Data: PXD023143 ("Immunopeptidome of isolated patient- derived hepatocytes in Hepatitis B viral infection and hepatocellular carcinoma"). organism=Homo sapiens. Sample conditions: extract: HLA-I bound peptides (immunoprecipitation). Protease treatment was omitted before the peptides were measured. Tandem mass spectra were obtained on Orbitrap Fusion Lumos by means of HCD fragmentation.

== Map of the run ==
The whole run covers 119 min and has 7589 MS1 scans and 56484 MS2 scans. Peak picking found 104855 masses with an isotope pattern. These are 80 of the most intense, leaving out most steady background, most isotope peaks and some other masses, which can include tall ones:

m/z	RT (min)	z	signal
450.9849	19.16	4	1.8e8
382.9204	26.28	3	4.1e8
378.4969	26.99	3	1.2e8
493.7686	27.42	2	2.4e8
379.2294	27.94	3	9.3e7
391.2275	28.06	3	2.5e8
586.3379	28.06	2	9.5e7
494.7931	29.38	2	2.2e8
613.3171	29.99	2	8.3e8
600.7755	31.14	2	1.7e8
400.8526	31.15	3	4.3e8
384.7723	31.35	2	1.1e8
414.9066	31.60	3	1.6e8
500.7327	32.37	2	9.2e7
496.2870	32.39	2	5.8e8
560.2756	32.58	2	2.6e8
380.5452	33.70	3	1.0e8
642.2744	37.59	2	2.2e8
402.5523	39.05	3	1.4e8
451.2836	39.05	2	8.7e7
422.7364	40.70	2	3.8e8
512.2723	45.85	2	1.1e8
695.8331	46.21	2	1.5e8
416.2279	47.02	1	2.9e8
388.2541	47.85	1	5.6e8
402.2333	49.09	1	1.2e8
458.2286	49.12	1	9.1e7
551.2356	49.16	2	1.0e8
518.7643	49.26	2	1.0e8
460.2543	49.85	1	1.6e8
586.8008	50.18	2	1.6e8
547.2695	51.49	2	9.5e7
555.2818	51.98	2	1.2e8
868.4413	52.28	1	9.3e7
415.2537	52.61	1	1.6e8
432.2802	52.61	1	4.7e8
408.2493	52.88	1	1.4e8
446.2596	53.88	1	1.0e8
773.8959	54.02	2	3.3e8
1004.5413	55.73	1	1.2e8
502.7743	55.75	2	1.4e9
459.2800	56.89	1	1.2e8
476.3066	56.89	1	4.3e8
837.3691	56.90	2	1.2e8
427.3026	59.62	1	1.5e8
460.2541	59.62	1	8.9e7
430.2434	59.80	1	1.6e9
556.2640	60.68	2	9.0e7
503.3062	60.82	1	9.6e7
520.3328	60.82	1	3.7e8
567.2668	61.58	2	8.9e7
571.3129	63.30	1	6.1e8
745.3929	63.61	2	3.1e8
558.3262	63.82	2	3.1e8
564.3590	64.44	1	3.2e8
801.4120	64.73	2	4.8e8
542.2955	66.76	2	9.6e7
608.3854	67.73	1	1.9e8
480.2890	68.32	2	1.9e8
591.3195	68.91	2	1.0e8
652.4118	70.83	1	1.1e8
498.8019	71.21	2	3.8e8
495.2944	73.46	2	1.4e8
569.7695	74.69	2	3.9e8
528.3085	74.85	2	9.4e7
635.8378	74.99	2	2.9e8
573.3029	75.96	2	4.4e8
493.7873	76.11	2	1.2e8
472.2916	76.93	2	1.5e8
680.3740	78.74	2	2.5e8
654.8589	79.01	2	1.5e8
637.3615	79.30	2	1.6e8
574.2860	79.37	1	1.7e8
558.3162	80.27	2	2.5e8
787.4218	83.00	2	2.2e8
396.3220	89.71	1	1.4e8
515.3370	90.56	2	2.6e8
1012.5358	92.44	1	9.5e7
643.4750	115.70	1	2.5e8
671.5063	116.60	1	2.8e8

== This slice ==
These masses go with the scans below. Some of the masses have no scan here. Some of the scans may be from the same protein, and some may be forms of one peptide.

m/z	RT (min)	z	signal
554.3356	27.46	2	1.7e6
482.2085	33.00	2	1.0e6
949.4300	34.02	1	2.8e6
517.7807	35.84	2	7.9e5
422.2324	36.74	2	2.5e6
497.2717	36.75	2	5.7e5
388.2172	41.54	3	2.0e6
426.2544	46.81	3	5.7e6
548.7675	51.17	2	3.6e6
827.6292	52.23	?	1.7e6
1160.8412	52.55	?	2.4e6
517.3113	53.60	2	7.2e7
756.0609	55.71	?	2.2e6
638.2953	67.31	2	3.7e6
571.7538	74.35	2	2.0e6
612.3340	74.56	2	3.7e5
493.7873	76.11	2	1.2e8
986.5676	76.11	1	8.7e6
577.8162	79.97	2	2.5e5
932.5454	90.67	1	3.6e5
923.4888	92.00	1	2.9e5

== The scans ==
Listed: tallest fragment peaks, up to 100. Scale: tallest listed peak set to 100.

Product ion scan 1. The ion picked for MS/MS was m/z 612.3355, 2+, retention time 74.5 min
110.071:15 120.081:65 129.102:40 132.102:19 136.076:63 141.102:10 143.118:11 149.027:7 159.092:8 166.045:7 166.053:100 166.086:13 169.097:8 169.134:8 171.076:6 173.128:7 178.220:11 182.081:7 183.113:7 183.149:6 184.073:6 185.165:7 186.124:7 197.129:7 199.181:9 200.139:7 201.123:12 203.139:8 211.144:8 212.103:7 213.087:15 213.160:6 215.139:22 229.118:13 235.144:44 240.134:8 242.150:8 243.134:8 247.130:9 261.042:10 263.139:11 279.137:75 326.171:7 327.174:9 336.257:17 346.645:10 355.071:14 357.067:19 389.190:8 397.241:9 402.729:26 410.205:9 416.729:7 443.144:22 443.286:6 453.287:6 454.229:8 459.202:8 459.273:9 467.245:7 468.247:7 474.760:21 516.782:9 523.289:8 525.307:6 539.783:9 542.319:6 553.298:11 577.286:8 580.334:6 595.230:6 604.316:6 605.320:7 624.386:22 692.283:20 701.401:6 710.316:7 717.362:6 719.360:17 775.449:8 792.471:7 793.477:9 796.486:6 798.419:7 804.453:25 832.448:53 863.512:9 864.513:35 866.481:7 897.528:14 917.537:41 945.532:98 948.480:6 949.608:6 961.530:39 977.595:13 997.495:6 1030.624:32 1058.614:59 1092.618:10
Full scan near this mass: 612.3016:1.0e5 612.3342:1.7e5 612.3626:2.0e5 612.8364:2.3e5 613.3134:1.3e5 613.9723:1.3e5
First choice: YVWRNIILM(+15.99), probability 95%
Source protein: Stearoyl-CoA desaturase (SCD, O00767)
Matched peaks:
- y1, 166.05
- y2, 279.14
- y6, 775.45
- y7, 961.53
- b2, 263.14
- b4, 605.32
- b5, 719.36
- b6, 832.45
- b6++, 416.73
- b7, 945.53
- b8, 1058.61
- y2-CH4SO, 215.14
- y7-CH4SO, 897.53
- a2, 235.14
- a6, 804.45
- a7, 917.54
- a8, 1030.62
- precursor-CH4SO++, 580.33
- imm Y, 136.08
- imm W, 159.09

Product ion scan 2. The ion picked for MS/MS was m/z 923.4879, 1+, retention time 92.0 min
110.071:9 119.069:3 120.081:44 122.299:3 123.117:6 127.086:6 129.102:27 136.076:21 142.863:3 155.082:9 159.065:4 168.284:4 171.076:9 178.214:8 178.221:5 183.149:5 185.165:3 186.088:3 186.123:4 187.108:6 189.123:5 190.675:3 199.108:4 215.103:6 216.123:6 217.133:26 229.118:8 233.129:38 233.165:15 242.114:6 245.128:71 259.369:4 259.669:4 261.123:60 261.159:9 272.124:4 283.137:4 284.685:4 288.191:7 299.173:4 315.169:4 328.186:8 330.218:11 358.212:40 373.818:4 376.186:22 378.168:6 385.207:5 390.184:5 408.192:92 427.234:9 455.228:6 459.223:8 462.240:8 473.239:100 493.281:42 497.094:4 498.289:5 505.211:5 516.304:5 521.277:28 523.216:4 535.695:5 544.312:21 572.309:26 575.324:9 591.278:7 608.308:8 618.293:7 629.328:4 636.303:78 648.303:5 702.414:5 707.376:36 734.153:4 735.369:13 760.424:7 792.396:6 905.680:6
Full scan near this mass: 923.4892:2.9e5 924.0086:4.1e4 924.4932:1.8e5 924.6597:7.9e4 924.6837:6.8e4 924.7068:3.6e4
First choice: YPFIDVGL, probability 99%
Source protein: ETS domain-containing transcription factor ERF (ERF, P50548)
Matched peaks:
- y2, 189.12
- y3, 288.19
- y5, 516.30
- y7, 760.42
- b2, 261.12
- b3, 408.19
- b4, 521.28
- b5, 636.30
- b6, 735.37
- b7, 792.40
- y4-H2O, 385.21
- y5-H2O, 498.29
- b5-H2O, 618.29
- a2, 233.13
- a4, 493.28
- a5, 608.31
- a6, 707.38
- internal DVG, 272.12
- internal IDV, 328.19
- internal PFI, 358.21
- internal FID, 376.19
- internal PFID, 473.24
- internal PFIDV, 572.31
- internal PFIDVG, 629.33
- imm F, 120.08
- imm Y, 136.08

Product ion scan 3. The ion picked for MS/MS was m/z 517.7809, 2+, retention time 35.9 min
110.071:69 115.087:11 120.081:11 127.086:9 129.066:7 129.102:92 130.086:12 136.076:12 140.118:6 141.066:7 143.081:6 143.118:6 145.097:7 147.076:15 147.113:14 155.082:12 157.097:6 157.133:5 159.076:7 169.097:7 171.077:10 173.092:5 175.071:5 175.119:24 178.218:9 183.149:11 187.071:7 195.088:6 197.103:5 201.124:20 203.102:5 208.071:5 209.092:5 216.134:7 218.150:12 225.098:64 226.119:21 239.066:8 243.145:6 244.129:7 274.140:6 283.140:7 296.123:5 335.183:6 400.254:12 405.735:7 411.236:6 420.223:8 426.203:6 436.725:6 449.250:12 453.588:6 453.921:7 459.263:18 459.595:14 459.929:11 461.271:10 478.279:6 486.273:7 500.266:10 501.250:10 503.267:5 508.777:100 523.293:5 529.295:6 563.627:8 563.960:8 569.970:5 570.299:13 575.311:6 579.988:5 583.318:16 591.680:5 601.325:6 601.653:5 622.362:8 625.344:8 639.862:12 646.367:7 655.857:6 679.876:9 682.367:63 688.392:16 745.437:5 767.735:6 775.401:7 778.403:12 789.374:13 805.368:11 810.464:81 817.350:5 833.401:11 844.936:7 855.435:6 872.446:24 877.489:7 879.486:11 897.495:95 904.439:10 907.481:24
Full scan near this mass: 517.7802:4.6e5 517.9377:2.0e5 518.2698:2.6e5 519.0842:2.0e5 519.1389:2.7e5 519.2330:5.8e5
First choice: HSKGFGFVR, probability 99%
Source protein: TAR DNA-binding protein 43 (TARDBP, Q13148)
Matched peaks:
- y1, 175.12
- y4, 478.28
- y5, 625.34
- y6, 682.37
- y7, 810.46
- y7++, 405.74
- y8, 897.50
- y8++, 449.25
- b2, 225.10
- y8-H2O, 879.49
- b3-H2O, 335.18
- a2, 197.10
- precursor-H2O++, 508.78
- internal SK, 216.13
- internal SKGF, 420.22
- imm H, 110.07
- imm F, 120.08

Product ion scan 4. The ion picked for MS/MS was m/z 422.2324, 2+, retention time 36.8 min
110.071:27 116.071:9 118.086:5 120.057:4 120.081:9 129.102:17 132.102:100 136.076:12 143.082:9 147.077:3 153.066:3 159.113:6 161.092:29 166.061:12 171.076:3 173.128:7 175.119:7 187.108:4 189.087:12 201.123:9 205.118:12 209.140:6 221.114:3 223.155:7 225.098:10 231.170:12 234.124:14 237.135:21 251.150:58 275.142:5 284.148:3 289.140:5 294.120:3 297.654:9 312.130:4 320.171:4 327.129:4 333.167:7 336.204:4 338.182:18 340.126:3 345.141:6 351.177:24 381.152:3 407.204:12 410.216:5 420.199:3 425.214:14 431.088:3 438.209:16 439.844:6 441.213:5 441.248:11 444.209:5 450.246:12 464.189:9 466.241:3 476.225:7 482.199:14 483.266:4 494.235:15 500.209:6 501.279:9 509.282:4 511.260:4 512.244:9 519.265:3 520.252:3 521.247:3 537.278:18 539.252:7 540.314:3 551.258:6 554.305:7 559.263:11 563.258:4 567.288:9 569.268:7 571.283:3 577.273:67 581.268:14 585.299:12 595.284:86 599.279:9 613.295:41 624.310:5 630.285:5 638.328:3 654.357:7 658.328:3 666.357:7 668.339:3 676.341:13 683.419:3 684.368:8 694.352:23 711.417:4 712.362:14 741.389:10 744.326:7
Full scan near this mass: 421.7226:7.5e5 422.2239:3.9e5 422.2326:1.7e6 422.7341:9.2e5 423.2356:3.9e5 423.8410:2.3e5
First choice: IHSSSTVL, probability 95%
Source protein: Transcription factor Sp3 (SP3, Q02447)
Matched peaks:
- y1, 132.10
- y2, 231.17
- b2, 251.15
- b3, 338.18
- b4, 425.21
- b5, 512.24
- b6, 613.30
- b7, 712.36
- b3-H2O, 320.17
- b4-H2O, 407.20
- b5-H2O, 494.24
- b6-H2O, 595.28
- b7-H2O, 694.35
- a2, 223.16
- a6, 585.30
- a7, 684.37
- internal HSS-H2O, 294.12
- internal HSS, 312.13
- imm H, 110.07

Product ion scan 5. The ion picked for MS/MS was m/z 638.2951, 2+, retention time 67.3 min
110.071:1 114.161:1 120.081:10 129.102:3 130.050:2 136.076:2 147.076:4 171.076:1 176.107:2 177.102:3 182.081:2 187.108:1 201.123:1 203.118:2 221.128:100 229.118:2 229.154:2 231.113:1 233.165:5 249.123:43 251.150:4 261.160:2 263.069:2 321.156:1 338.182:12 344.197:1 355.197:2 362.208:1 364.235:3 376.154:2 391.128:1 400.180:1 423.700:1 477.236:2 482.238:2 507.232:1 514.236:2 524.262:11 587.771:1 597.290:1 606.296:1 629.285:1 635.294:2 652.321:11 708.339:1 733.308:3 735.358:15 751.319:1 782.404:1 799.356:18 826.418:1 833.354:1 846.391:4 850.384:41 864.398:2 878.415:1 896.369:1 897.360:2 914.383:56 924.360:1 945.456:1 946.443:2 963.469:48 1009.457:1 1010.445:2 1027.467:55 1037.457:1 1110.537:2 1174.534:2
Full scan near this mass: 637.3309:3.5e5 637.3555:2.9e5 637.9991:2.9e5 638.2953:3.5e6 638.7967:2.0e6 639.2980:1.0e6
First choice: TFIDM(+15.99)QWRY, probability 99%
Source protein: ATP-sensitive inward rectifier potassium channel 10 (KCNJ10, P78508)
Matched peaks:
- y1, 182.08
- y2, 338.18
- y3, 524.26
- y4, 652.32
- y5, 799.36
- y5++, 400.18
- y6, 914.38
- y7, 1027.47
- y7++, 514.24
- y8, 1174.53
- y8++, 587.77
- b2, 249.12
- b3, 362.21
- b4, 477.24
- y2-NH3, 321.16
- y3-NH3, 507.23
- y4-NH3, 635.29
- y5-CH4SO, 735.36
- y6-CH4SO, 850.38
- y6-H2O, 896.37
- y6-NH3, 897.36
- y7-CH4SO, 963.47
- y7-H2O, 1009.46
- y7-NH3, 1010.45
- y7-CH4SO++, 482.24
- y8-CH4SO, 1110.54
- b2-H2O, 231.11
- b3-H2O, 344.20
- a2, 221.13
- precursor-CH4SO++, 606.30
- precursor-H2O++, 629.29
- internal ID-CO, 201.12
- internal ID, 229.12
- internal FI-CO, 233.17
- internal FI, 261.16
- internal DM(+15.99), 263.07
- internal IDM(+15.99), 376.15
- internal DM(+15.99)Q, 391.13
- imm F, 120.08
- imm Y, 136.08

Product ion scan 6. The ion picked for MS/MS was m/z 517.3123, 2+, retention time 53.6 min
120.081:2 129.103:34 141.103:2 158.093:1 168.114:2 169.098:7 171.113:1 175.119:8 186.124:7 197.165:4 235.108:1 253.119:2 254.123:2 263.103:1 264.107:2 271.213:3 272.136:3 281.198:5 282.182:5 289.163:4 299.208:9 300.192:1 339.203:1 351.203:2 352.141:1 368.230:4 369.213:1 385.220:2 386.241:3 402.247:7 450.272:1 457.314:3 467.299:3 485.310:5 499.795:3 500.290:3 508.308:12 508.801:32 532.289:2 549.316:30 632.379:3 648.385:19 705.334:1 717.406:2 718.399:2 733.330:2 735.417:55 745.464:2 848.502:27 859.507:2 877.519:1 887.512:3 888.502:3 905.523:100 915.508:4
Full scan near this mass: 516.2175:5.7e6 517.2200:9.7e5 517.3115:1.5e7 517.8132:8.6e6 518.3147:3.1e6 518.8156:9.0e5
First choice: KGLSVFLNR, probability 99%
Source protein: Transmembrane glycoprotein NMB (GPNMB, Q14956)
Matched peaks:
- y1, 175.12
- y2, 289.16
- y3, 402.25
- y4, 549.32
- y5, 648.39
- y6, 735.42
- y7, 848.50
- y8, 905.52
- b2, 186.12
- b3, 299.21
- b4, 386.24
- b5, 485.31
- b6, 632.38
- b7, 745.46
- b8, 859.51
- y1-NH3, 158.09
- y2-NH3, 272.14
- y3-NH3, 385.22
- y4-NH3, 532.29
- y6-H2O, 717.41
- y8-H2O, 887.51
- y8-NH3, 888.50
- b2-H2O, 168.11
- b2-NH3, 169.10
- b3-H2O, 281.20
- b3-NH3, 282.18
- b4-H2O, 368.23
- b4-NH3, 369.21
- b5-H2O, 467.30
- a3, 271.21
- a5, 457.31
- precursor-H2O++, 508.31
- precursor-NH3++, 508.80
- internal GL, 171.11
- internal LSV, 300.19
- imm F, 120.08

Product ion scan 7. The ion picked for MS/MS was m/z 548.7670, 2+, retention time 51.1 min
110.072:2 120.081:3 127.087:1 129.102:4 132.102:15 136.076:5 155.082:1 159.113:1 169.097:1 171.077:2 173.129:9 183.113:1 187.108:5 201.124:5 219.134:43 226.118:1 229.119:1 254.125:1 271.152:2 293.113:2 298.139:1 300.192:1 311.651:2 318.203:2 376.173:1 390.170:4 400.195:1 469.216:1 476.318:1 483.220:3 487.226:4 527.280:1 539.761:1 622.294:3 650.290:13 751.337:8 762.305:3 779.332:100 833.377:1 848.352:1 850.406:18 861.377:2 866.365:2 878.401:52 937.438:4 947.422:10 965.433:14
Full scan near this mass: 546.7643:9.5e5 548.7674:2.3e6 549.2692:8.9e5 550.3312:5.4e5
First choice: NRESYEVSL, probability 99%
Source protein: OCIA domain-containing protein 1 (OCIAD1, Q9NX40)
Matched peaks:
- y1, 132.10
- y2, 219.13
- y3, 318.20
- b2, 271.15
- b3, 400.20
- b4, 487.23
- b5, 650.29
- b6, 779.33
- b6++, 390.17
- b7, 878.40
- b8, 965.43
- b8++, 483.22
- y2-H2O, 201.12
- y3-H2O, 300.19
- b2-NH3, 254.13
- b4-H2O, 469.22
- b6-NH3, 762.31
- b7-NH3, 861.38
- b8-H2O, 947.42
- a5, 622.29
- a6, 751.34
- a7, 850.41
- a8, 937.44
- precursor-H2O++, 539.76
- internal VS-CO, 159.11
- internal VS-H2O, 169.10
- internal VS, 187.11
- internal EV, 229.12
- internal YE, 293.11
- imm Y, 136.08

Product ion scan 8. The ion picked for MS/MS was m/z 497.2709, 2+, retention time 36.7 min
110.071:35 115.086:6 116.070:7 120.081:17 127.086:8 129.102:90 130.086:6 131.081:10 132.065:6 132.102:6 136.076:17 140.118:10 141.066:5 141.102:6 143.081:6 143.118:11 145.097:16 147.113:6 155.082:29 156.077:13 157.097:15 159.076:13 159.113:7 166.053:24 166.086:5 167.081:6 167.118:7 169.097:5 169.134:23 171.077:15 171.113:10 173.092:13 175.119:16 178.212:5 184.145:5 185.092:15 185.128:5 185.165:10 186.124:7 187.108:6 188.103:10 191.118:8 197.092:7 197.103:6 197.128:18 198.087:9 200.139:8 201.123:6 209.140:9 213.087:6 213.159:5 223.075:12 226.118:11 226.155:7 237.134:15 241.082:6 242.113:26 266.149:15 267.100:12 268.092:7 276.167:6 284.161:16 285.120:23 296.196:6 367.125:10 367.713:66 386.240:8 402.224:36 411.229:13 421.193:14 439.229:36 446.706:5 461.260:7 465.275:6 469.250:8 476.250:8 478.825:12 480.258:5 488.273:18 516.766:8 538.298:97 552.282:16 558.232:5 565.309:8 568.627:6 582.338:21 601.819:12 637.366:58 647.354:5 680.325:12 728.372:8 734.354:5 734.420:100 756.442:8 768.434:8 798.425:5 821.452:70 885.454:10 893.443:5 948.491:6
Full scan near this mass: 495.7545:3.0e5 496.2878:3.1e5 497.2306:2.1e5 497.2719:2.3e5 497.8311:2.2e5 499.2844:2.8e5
First choice: ATSPVVYTR, probability 99%
Source protein: Nuclear pore complex protein Nup153 (NUP153, P49790)
Matched peaks:
- y1, 175.12
- y2, 276.17
- y3, 439.23
- y4, 538.30
- y5, 637.37
- y6, 734.42
- y6++, 367.71
- y7, 821.45
- y7++, 411.23
- b2, 173.09
- y7-H2O++, 402.22
- b2-H2O, 155.08
- b3-H2O, 242.11
- a2, 145.10
- internal SP-CO, 157.10
- internal SP-H2O, 167.08
- internal PV-CO, 169.13
- internal SP, 185.09
- internal PV, 197.13
- internal SPV-H2O, 266.15
- internal SPV, 284.16
- internal PVV, 296.20
- imm Y, 136.08

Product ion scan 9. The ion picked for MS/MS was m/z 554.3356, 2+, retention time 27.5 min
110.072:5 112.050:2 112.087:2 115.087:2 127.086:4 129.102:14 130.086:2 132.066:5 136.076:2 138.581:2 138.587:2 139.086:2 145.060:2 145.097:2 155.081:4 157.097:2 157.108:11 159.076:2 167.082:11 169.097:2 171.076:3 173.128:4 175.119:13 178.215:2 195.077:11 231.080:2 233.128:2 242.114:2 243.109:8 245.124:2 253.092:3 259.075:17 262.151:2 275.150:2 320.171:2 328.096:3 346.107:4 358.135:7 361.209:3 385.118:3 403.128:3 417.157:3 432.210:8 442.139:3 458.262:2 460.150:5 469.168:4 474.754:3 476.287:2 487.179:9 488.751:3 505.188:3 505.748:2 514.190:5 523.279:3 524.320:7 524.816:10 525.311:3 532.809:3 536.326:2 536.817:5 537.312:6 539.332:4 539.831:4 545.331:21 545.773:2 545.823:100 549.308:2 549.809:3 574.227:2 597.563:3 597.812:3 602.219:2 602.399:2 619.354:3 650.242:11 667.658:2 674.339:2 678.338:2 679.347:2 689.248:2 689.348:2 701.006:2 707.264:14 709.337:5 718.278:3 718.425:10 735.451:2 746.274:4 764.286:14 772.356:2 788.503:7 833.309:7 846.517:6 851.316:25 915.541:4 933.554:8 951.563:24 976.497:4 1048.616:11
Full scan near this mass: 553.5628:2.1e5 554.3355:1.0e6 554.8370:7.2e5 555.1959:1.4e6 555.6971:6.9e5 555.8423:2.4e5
First choice: RYSVIVKSR, probability 99%
Source protein: Glutamate--cysteine ligase regulatory subunit (GCLM, P48507)
Matched peaks:
- y1, 175.12
- y2, 262.15
- y5, 602.40
- y7, 788.50
- y8, 951.56
- y8++, 476.29
- b2, 320.17
- b5, 619.35
- b6, 718.43
- b7, 846.52
- b8, 933.55
- y1-H2O, 157.11
- y2-NH3, 245.12
- b8-H2O, 915.54
- precursor-H2O++, 545.33
- precursor-NH3++, 545.82
- imm R-NH3, 112.09
- imm Y, 136.08

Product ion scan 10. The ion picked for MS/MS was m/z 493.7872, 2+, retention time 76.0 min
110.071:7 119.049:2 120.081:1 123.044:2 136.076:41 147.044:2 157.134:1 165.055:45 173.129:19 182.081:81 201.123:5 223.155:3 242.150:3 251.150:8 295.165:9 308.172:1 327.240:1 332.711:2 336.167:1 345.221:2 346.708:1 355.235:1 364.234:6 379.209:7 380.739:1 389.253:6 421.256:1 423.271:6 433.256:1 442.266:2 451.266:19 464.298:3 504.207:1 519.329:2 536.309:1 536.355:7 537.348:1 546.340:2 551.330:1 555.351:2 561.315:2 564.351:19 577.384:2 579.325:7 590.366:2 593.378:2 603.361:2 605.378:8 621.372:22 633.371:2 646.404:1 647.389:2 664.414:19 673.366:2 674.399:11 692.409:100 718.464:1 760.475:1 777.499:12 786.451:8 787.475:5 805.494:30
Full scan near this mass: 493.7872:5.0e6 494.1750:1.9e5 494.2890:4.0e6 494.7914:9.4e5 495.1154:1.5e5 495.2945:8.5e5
First choice: SLLHLGALY, probability 99%
Source protein: Stearoyl-CoA desaturase (SCD, O00767)
Matched peaks:
- y1, 182.08
- y2, 295.17
- y5, 536.31
- y6, 673.37
- y7, 786.45
- b2, 201.12
- b4, 451.27
- b5, 564.35
- b6, 621.37
- b7, 692.41
- b7++, 346.71
- b8, 805.49
- b4-H2O, 433.26
- b5-H2O, 546.34
- b6-H2O, 603.36
- b7-H2O, 674.40
- b8-H2O, 787.48
- a2, 173.13
- a4, 423.27
- a5, 536.36
- a6, 593.38
- a7, 664.41
- a8, 777.50
- internal LH-CO, 223.16
- internal LGA, 242.15
- internal LH, 251.15
- internal HLG, 308.17
- internal LGAL, 355.24
- internal LLH, 364.23
- internal HLGA, 379.21
- internal LHLG, 421.26
- imm H, 110.07
- imm Y, 136.08

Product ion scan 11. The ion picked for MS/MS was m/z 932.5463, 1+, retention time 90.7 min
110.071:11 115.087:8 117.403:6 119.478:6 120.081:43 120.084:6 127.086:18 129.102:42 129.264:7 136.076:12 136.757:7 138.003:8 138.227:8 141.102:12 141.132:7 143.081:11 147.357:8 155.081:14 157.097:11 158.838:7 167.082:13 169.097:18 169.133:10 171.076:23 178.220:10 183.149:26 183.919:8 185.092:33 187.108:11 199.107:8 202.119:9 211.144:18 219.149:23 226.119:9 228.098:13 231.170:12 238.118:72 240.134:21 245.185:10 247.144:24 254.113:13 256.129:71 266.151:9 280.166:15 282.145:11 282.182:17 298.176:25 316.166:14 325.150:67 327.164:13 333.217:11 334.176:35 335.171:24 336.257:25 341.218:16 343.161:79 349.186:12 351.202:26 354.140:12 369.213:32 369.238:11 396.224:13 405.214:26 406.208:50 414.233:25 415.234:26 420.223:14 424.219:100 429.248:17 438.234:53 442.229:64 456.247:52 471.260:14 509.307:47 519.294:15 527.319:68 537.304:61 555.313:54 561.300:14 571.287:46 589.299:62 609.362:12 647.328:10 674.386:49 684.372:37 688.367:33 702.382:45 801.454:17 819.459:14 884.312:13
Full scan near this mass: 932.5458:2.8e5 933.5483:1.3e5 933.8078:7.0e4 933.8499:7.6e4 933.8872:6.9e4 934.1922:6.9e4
First choice: LPSASVFVL, probability 99%
Source protein: Nuclear pore complex protein Nup153 (NUP153, P49790)
Matched peaks:
- y2, 231.17
- y8, 819.46
- b2, 211.14
- b3, 298.18
- b4, 369.21
- b5, 456.25
- b6, 555.31
- b7, 702.38
- b8, 801.45
- b4-H2O, 351.20
- b5-H2O, 438.23
- b6-H2O, 537.30
- b7-H2O, 684.37
- a2, 183.15
- a4, 341.22
- a6, 527.32
- a7, 674.39
- internal PSA-H2O, 238.12
- internal PSA, 256.13
- internal SVF-H2O, 316.17
- internal SVF, 334.18
- internal PSAS, 343.16
- internal ASVF, 405.21
- internal PSASV, 442.23
- internal PSASVF, 589.30
- imm F, 120.08

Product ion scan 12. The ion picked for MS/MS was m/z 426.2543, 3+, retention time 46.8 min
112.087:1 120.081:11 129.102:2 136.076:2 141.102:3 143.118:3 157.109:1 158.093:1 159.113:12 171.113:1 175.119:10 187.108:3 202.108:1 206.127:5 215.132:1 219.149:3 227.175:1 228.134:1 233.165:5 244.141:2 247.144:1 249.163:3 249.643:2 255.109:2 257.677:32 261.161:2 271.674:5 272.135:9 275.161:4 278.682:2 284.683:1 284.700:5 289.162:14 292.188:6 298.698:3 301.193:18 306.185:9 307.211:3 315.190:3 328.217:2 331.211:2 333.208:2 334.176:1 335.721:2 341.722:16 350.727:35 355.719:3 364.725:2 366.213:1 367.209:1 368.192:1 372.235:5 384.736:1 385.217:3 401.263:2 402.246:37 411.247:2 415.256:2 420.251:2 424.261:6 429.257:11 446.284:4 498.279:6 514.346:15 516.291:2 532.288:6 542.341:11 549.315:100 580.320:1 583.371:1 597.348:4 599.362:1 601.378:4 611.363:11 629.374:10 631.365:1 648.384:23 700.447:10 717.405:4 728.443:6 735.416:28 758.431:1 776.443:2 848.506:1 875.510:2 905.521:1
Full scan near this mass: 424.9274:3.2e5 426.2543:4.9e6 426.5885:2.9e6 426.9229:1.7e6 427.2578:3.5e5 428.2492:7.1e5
Compared with scan 6, this peptide measures about 243.13 Da heavier. Recurring here: scan 6's y1, y2, y3, y4, y5, y6, y7 and y8. Moved by the same mass: scan 6's b2 to 429.26 (b4 here), b3 to 542.34 (b5 here), b4 to 629.37 (b6 here), b5 to 728.44 (b7 here), b6 to 875.51 (b8 here).
First choice: RSKGLSVFLNR, probability 99%
Source protein: Transmembrane glycoprotein NMB (GPNMB, Q14956)
Matched peaks:
- y1, 175.12
- y2, 289.16
- y3, 402.25
- y4, 549.32
- y4++, 275.16
- y5, 648.38
- y6, 735.42
- y7, 848.51
- y8, 905.52
- b2, 244.14
- b3, 372.24
- b4, 429.26
- b4++, 215.13
- b5, 542.34
- b5++, 271.67
- b6, 629.37
- b6++, 315.19
- b7, 728.44
- b7++, 364.73
- b8, 875.51
- y1-H2O, 157.11
- y1-NH3, 158.09
- y2-NH3, 272.14
- y3-NH3, 385.22
- y4-NH3, 532.29
- y6-H2O, 717.41
- b4-H2O, 411.25
- b4-H2O++, 206.13
- b6-H2O, 611.36
- b6-H2O++, 306.19
- b7-H2O++, 355.72
- a4, 401.26
- a5, 514.35
- a6, 601.38
- a7, 700.45
- precursor-H2O+++, 420.25
- internal GL-CO, 143.12
- internal SV-CO, 159.11
- internal GL, 171.11
- internal SV, 187.11
- internal VF-CO, 219.15
- internal LN, 228.13
- internal FL-CO, 233.17
- internal VF, 247.14
- internal FL, 261.16
- internal SVF, 334.18
- imm R-NH3, 112.09
- imm F, 120.08

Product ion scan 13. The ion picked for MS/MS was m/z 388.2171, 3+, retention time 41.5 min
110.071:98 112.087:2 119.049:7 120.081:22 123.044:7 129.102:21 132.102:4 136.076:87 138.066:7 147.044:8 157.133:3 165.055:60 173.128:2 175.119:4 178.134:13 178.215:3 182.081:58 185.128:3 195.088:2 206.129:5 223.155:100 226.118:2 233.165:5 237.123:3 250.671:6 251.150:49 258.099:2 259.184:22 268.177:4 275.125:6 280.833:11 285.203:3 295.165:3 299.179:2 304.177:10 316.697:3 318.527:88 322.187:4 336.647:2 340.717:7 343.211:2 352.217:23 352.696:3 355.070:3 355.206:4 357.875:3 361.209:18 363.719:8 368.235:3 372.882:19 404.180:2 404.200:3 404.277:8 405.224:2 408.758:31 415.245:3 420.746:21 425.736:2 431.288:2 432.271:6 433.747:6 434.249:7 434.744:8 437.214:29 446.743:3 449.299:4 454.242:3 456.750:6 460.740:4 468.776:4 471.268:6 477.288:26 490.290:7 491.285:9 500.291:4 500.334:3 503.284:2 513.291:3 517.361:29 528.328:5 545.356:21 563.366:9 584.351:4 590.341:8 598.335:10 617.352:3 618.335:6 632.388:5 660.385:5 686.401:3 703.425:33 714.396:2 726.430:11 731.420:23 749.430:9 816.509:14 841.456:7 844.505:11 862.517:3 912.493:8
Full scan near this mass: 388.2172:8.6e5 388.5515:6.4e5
First choice: HIADKRFLY, probability 99%
Source protein: ATP-sensitive inward rectifier potassium channel 10 (KCNJ10, P78508)
Matched peaks:
- y1, 182.08
- y2, 295.17
- y4, 598.34
- y5, 726.43
- y5++, 363.72
- y6, 841.46
- y7, 912.49
- y7++, 456.75
- y8++, 513.29
- b2, 251.15
- b3, 322.19
- b4, 437.21
- b6++, 361.21
- b7++, 434.74
- b8++, 491.29
- y5-NH3++, 355.21
- b3-H2O, 304.18
- b6-NH3++, 352.70
- b7-H2O++, 425.74
- a2, 223.16
- internal IA-CO, 157.13
- internal IA, 185.13
- internal KR, 285.20
- internal KRF, 432.27
- internal ADKR, 471.27
- internal KRFL, 545.36
- imm H, 110.07
- imm R-NH3, 112.09
- imm F, 120.08
- imm Y, 136.08

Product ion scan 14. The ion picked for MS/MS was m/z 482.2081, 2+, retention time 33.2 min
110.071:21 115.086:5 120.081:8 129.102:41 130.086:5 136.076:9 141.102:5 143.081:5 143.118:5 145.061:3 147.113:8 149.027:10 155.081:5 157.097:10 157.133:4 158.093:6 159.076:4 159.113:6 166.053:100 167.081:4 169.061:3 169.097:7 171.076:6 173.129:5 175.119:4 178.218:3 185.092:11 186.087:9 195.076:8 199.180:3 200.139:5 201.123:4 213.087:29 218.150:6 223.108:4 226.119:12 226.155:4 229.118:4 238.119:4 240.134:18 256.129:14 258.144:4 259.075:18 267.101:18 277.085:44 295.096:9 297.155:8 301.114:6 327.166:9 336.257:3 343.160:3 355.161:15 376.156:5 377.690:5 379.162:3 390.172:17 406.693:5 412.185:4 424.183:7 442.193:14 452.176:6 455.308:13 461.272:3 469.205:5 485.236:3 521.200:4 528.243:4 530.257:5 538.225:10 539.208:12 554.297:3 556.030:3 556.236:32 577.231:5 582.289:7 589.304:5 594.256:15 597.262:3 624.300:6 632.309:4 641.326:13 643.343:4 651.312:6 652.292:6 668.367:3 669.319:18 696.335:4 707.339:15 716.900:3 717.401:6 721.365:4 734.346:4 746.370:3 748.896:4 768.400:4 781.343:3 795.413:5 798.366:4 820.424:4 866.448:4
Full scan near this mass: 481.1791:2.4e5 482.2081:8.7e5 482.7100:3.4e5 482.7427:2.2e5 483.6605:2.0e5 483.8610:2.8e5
First choice: SPAADNIEM(+15.99), probability 99%
Source protein: OCIA domain-containing protein 1 (OCIAD1, Q9NX40)
Matched peaks:
- y1, 166.05
- y2, 295.10
- b2, 185.09
- b3, 256.13
- b4, 327.17
- b5, 442.19
- b6, 556.24
- b7, 669.32
- b8, 798.37
- y2-H2O, 277.09
- y3-H2O, 390.17
- b2-H2O, 167.08
- b3-H2O, 238.12
- b5-H2O, 424.18
- b6-H2O, 538.23
- b6-NH3, 539.21
- b7-H2O, 651.31
- b7-NH3, 652.29
- b8-NH3, 781.34
- a2, 157.10
- a6, 528.24
- a7, 641.33
- internal PAA, 240.13
- internal ADN, 301.11
- internal DNI, 343.16
- internal PAAD, 355.16
- internal PAADN, 469.21
- internal PAADNI, 582.29

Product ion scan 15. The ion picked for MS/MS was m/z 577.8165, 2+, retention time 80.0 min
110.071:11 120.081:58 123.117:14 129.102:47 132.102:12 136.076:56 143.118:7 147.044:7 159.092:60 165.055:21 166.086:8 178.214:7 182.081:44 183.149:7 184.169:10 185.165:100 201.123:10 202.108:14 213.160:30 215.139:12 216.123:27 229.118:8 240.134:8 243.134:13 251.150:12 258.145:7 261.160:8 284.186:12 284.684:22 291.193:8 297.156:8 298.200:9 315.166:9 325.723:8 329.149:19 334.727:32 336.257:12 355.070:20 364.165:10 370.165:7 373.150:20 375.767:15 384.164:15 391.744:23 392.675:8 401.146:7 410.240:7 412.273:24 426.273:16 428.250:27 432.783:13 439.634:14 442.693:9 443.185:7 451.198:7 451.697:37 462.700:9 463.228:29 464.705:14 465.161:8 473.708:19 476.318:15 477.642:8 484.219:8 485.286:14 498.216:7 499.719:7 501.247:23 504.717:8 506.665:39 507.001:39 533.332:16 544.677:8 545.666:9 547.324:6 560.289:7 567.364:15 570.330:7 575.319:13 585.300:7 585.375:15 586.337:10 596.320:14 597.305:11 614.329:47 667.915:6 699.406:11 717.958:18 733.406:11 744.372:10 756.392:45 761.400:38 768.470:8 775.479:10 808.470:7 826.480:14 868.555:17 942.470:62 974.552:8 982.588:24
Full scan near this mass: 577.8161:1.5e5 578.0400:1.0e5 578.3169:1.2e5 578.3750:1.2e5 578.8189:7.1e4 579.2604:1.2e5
First choice: VLWGEKIFY, probability 99%
Source protein: Lysine-specific demethylase 7A (KDM7A, Q6ZMT4)
Matched peaks:
- y1, 182.08
- y2, 329.15
- y4, 570.33
- y6, 756.39
- y7, 942.47
- b2, 213.16
- b5, 585.30
- b7, 826.48
- y7-NH3++, 463.23
- b7-H2O, 808.47
- a2, 185.17
- internal GEK-H2O, 297.16
- internal GEK, 315.17
- internal WGE, 373.15
- internal GEKI, 428.25
- internal WGEK, 501.25
- imm F, 120.08
- imm Y, 136.08
- imm W, 159.09

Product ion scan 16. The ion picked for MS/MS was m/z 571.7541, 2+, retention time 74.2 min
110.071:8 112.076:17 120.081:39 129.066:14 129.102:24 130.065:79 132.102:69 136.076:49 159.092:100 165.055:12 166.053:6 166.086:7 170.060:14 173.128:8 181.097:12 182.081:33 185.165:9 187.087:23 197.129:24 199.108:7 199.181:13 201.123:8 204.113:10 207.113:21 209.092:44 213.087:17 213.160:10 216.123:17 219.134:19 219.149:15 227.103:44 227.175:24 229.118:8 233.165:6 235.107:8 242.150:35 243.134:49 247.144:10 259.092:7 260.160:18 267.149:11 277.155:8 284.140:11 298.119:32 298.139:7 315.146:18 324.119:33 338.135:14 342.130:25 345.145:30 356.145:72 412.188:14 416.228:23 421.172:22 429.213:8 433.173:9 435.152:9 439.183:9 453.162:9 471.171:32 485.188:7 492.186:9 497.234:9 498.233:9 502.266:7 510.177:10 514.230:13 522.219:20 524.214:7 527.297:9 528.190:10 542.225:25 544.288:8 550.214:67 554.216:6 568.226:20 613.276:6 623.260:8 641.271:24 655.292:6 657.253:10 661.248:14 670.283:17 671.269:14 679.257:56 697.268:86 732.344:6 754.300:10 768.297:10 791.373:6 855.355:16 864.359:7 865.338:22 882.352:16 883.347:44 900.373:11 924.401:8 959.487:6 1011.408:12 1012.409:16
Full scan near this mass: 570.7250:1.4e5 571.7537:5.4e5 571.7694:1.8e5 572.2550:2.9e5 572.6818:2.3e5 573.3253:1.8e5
First choice: EPDPEEWQL, probability 99%
Source protein: Transcription factor Sp3 (SP3, Q02447)
Matched peaks:
- y1, 132.10
- y2, 260.16
- b2, 227.10
- b3, 342.13
- b4, 439.18
- b5, 568.23
- b6, 697.27
- b7, 883.35
- b8, 1011.41
- y2-H2O, 242.15
- y2-NH3, 243.13
- y3-NH3, 429.21
- b2-H2O, 209.09
- b3-H2O, 324.12
- b4-H2O, 421.17
- b5-H2O, 550.21
- b6-H2O, 679.26
- b7-H2O, 865.34
- a2, 199.11
- a7, 855.36
- internal PEE-H2O, 338.14
- internal PEE, 356.15
- internal DPEE, 471.17
- internal PEEW, 542.23
- internal PEEWQ, 670.28
- internal PDPEEW, 754.30
- imm W, 159.09

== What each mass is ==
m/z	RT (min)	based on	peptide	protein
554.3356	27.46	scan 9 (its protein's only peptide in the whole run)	RYSVIVKSR	GCLM (rests on one peptide)
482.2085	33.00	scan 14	SPAADNIEM(+15.99)	OCIAD1
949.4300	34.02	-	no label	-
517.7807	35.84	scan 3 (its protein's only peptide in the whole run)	HSKGFGFVR	TARDBP (rests on one peptide)
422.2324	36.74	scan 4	IHSSSTVL	SP3
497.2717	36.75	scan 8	ATSPVVYTR	NUP153
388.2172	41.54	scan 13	HIADKRFLY	KCNJ10
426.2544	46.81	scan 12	RSKGLSVFLNR	GPNMB
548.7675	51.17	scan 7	NRESYEVSL	OCIAD1
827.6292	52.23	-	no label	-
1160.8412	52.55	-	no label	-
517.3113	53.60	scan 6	KGLSVFLNR	GPNMB
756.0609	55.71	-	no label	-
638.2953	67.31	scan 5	TFIDM(+15.99)QWRY	KCNJ10
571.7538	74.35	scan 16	EPDPEEWQL	SP3
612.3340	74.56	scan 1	YVWRNIILM(+15.99)	SCD
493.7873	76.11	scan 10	SLLHLGALY	SCD
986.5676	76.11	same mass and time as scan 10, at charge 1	SLLHLGALY	SCD
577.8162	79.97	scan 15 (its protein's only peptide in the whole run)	VLWGEKIFY	KDM7A (rests on one peptide)
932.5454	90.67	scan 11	LPSASVFVL	NUP153
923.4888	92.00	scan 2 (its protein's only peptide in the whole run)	YPFIDVGL	ERF (rests on one peptide)

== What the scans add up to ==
- Scans 1 and 10: 2 peptides of Stearoyl-CoA desaturase (SCD, O00767). These scans cover residues 71-88 of its 359 residues.
- Scans 4 and 16: 2 peptides of Transcription factor Sp3 (SP3, Q02447). These scans cover residues 554-562 and 709-716 of its 781 residues.
- Scans 5 and 13: 2 peptides of ATP-sensitive inward rectifier potassium channel 10 (KCNJ10, P78508). These scans cover residues 43-51 and 58-66 of its 379 residues.
- Scans 6 and 12: 2 peptides of Transmembrane glycoprotein NMB (GPNMB, Q14956). These scans cover residues 537-547 of its 572 residues.
- Scans 7 and 14: 2 peptides of OCIA domain-containing protein 1 (OCIAD1, Q9NX40). These scans cover residues 147-155 and 206-214 of its 245 residues.
- Scans 8 and 11: 2 peptides of Nuclear pore complex protein Nup153 (NUP153, P49790). These scans cover residues 631-639 and 1092-1100 of its 1475 residues.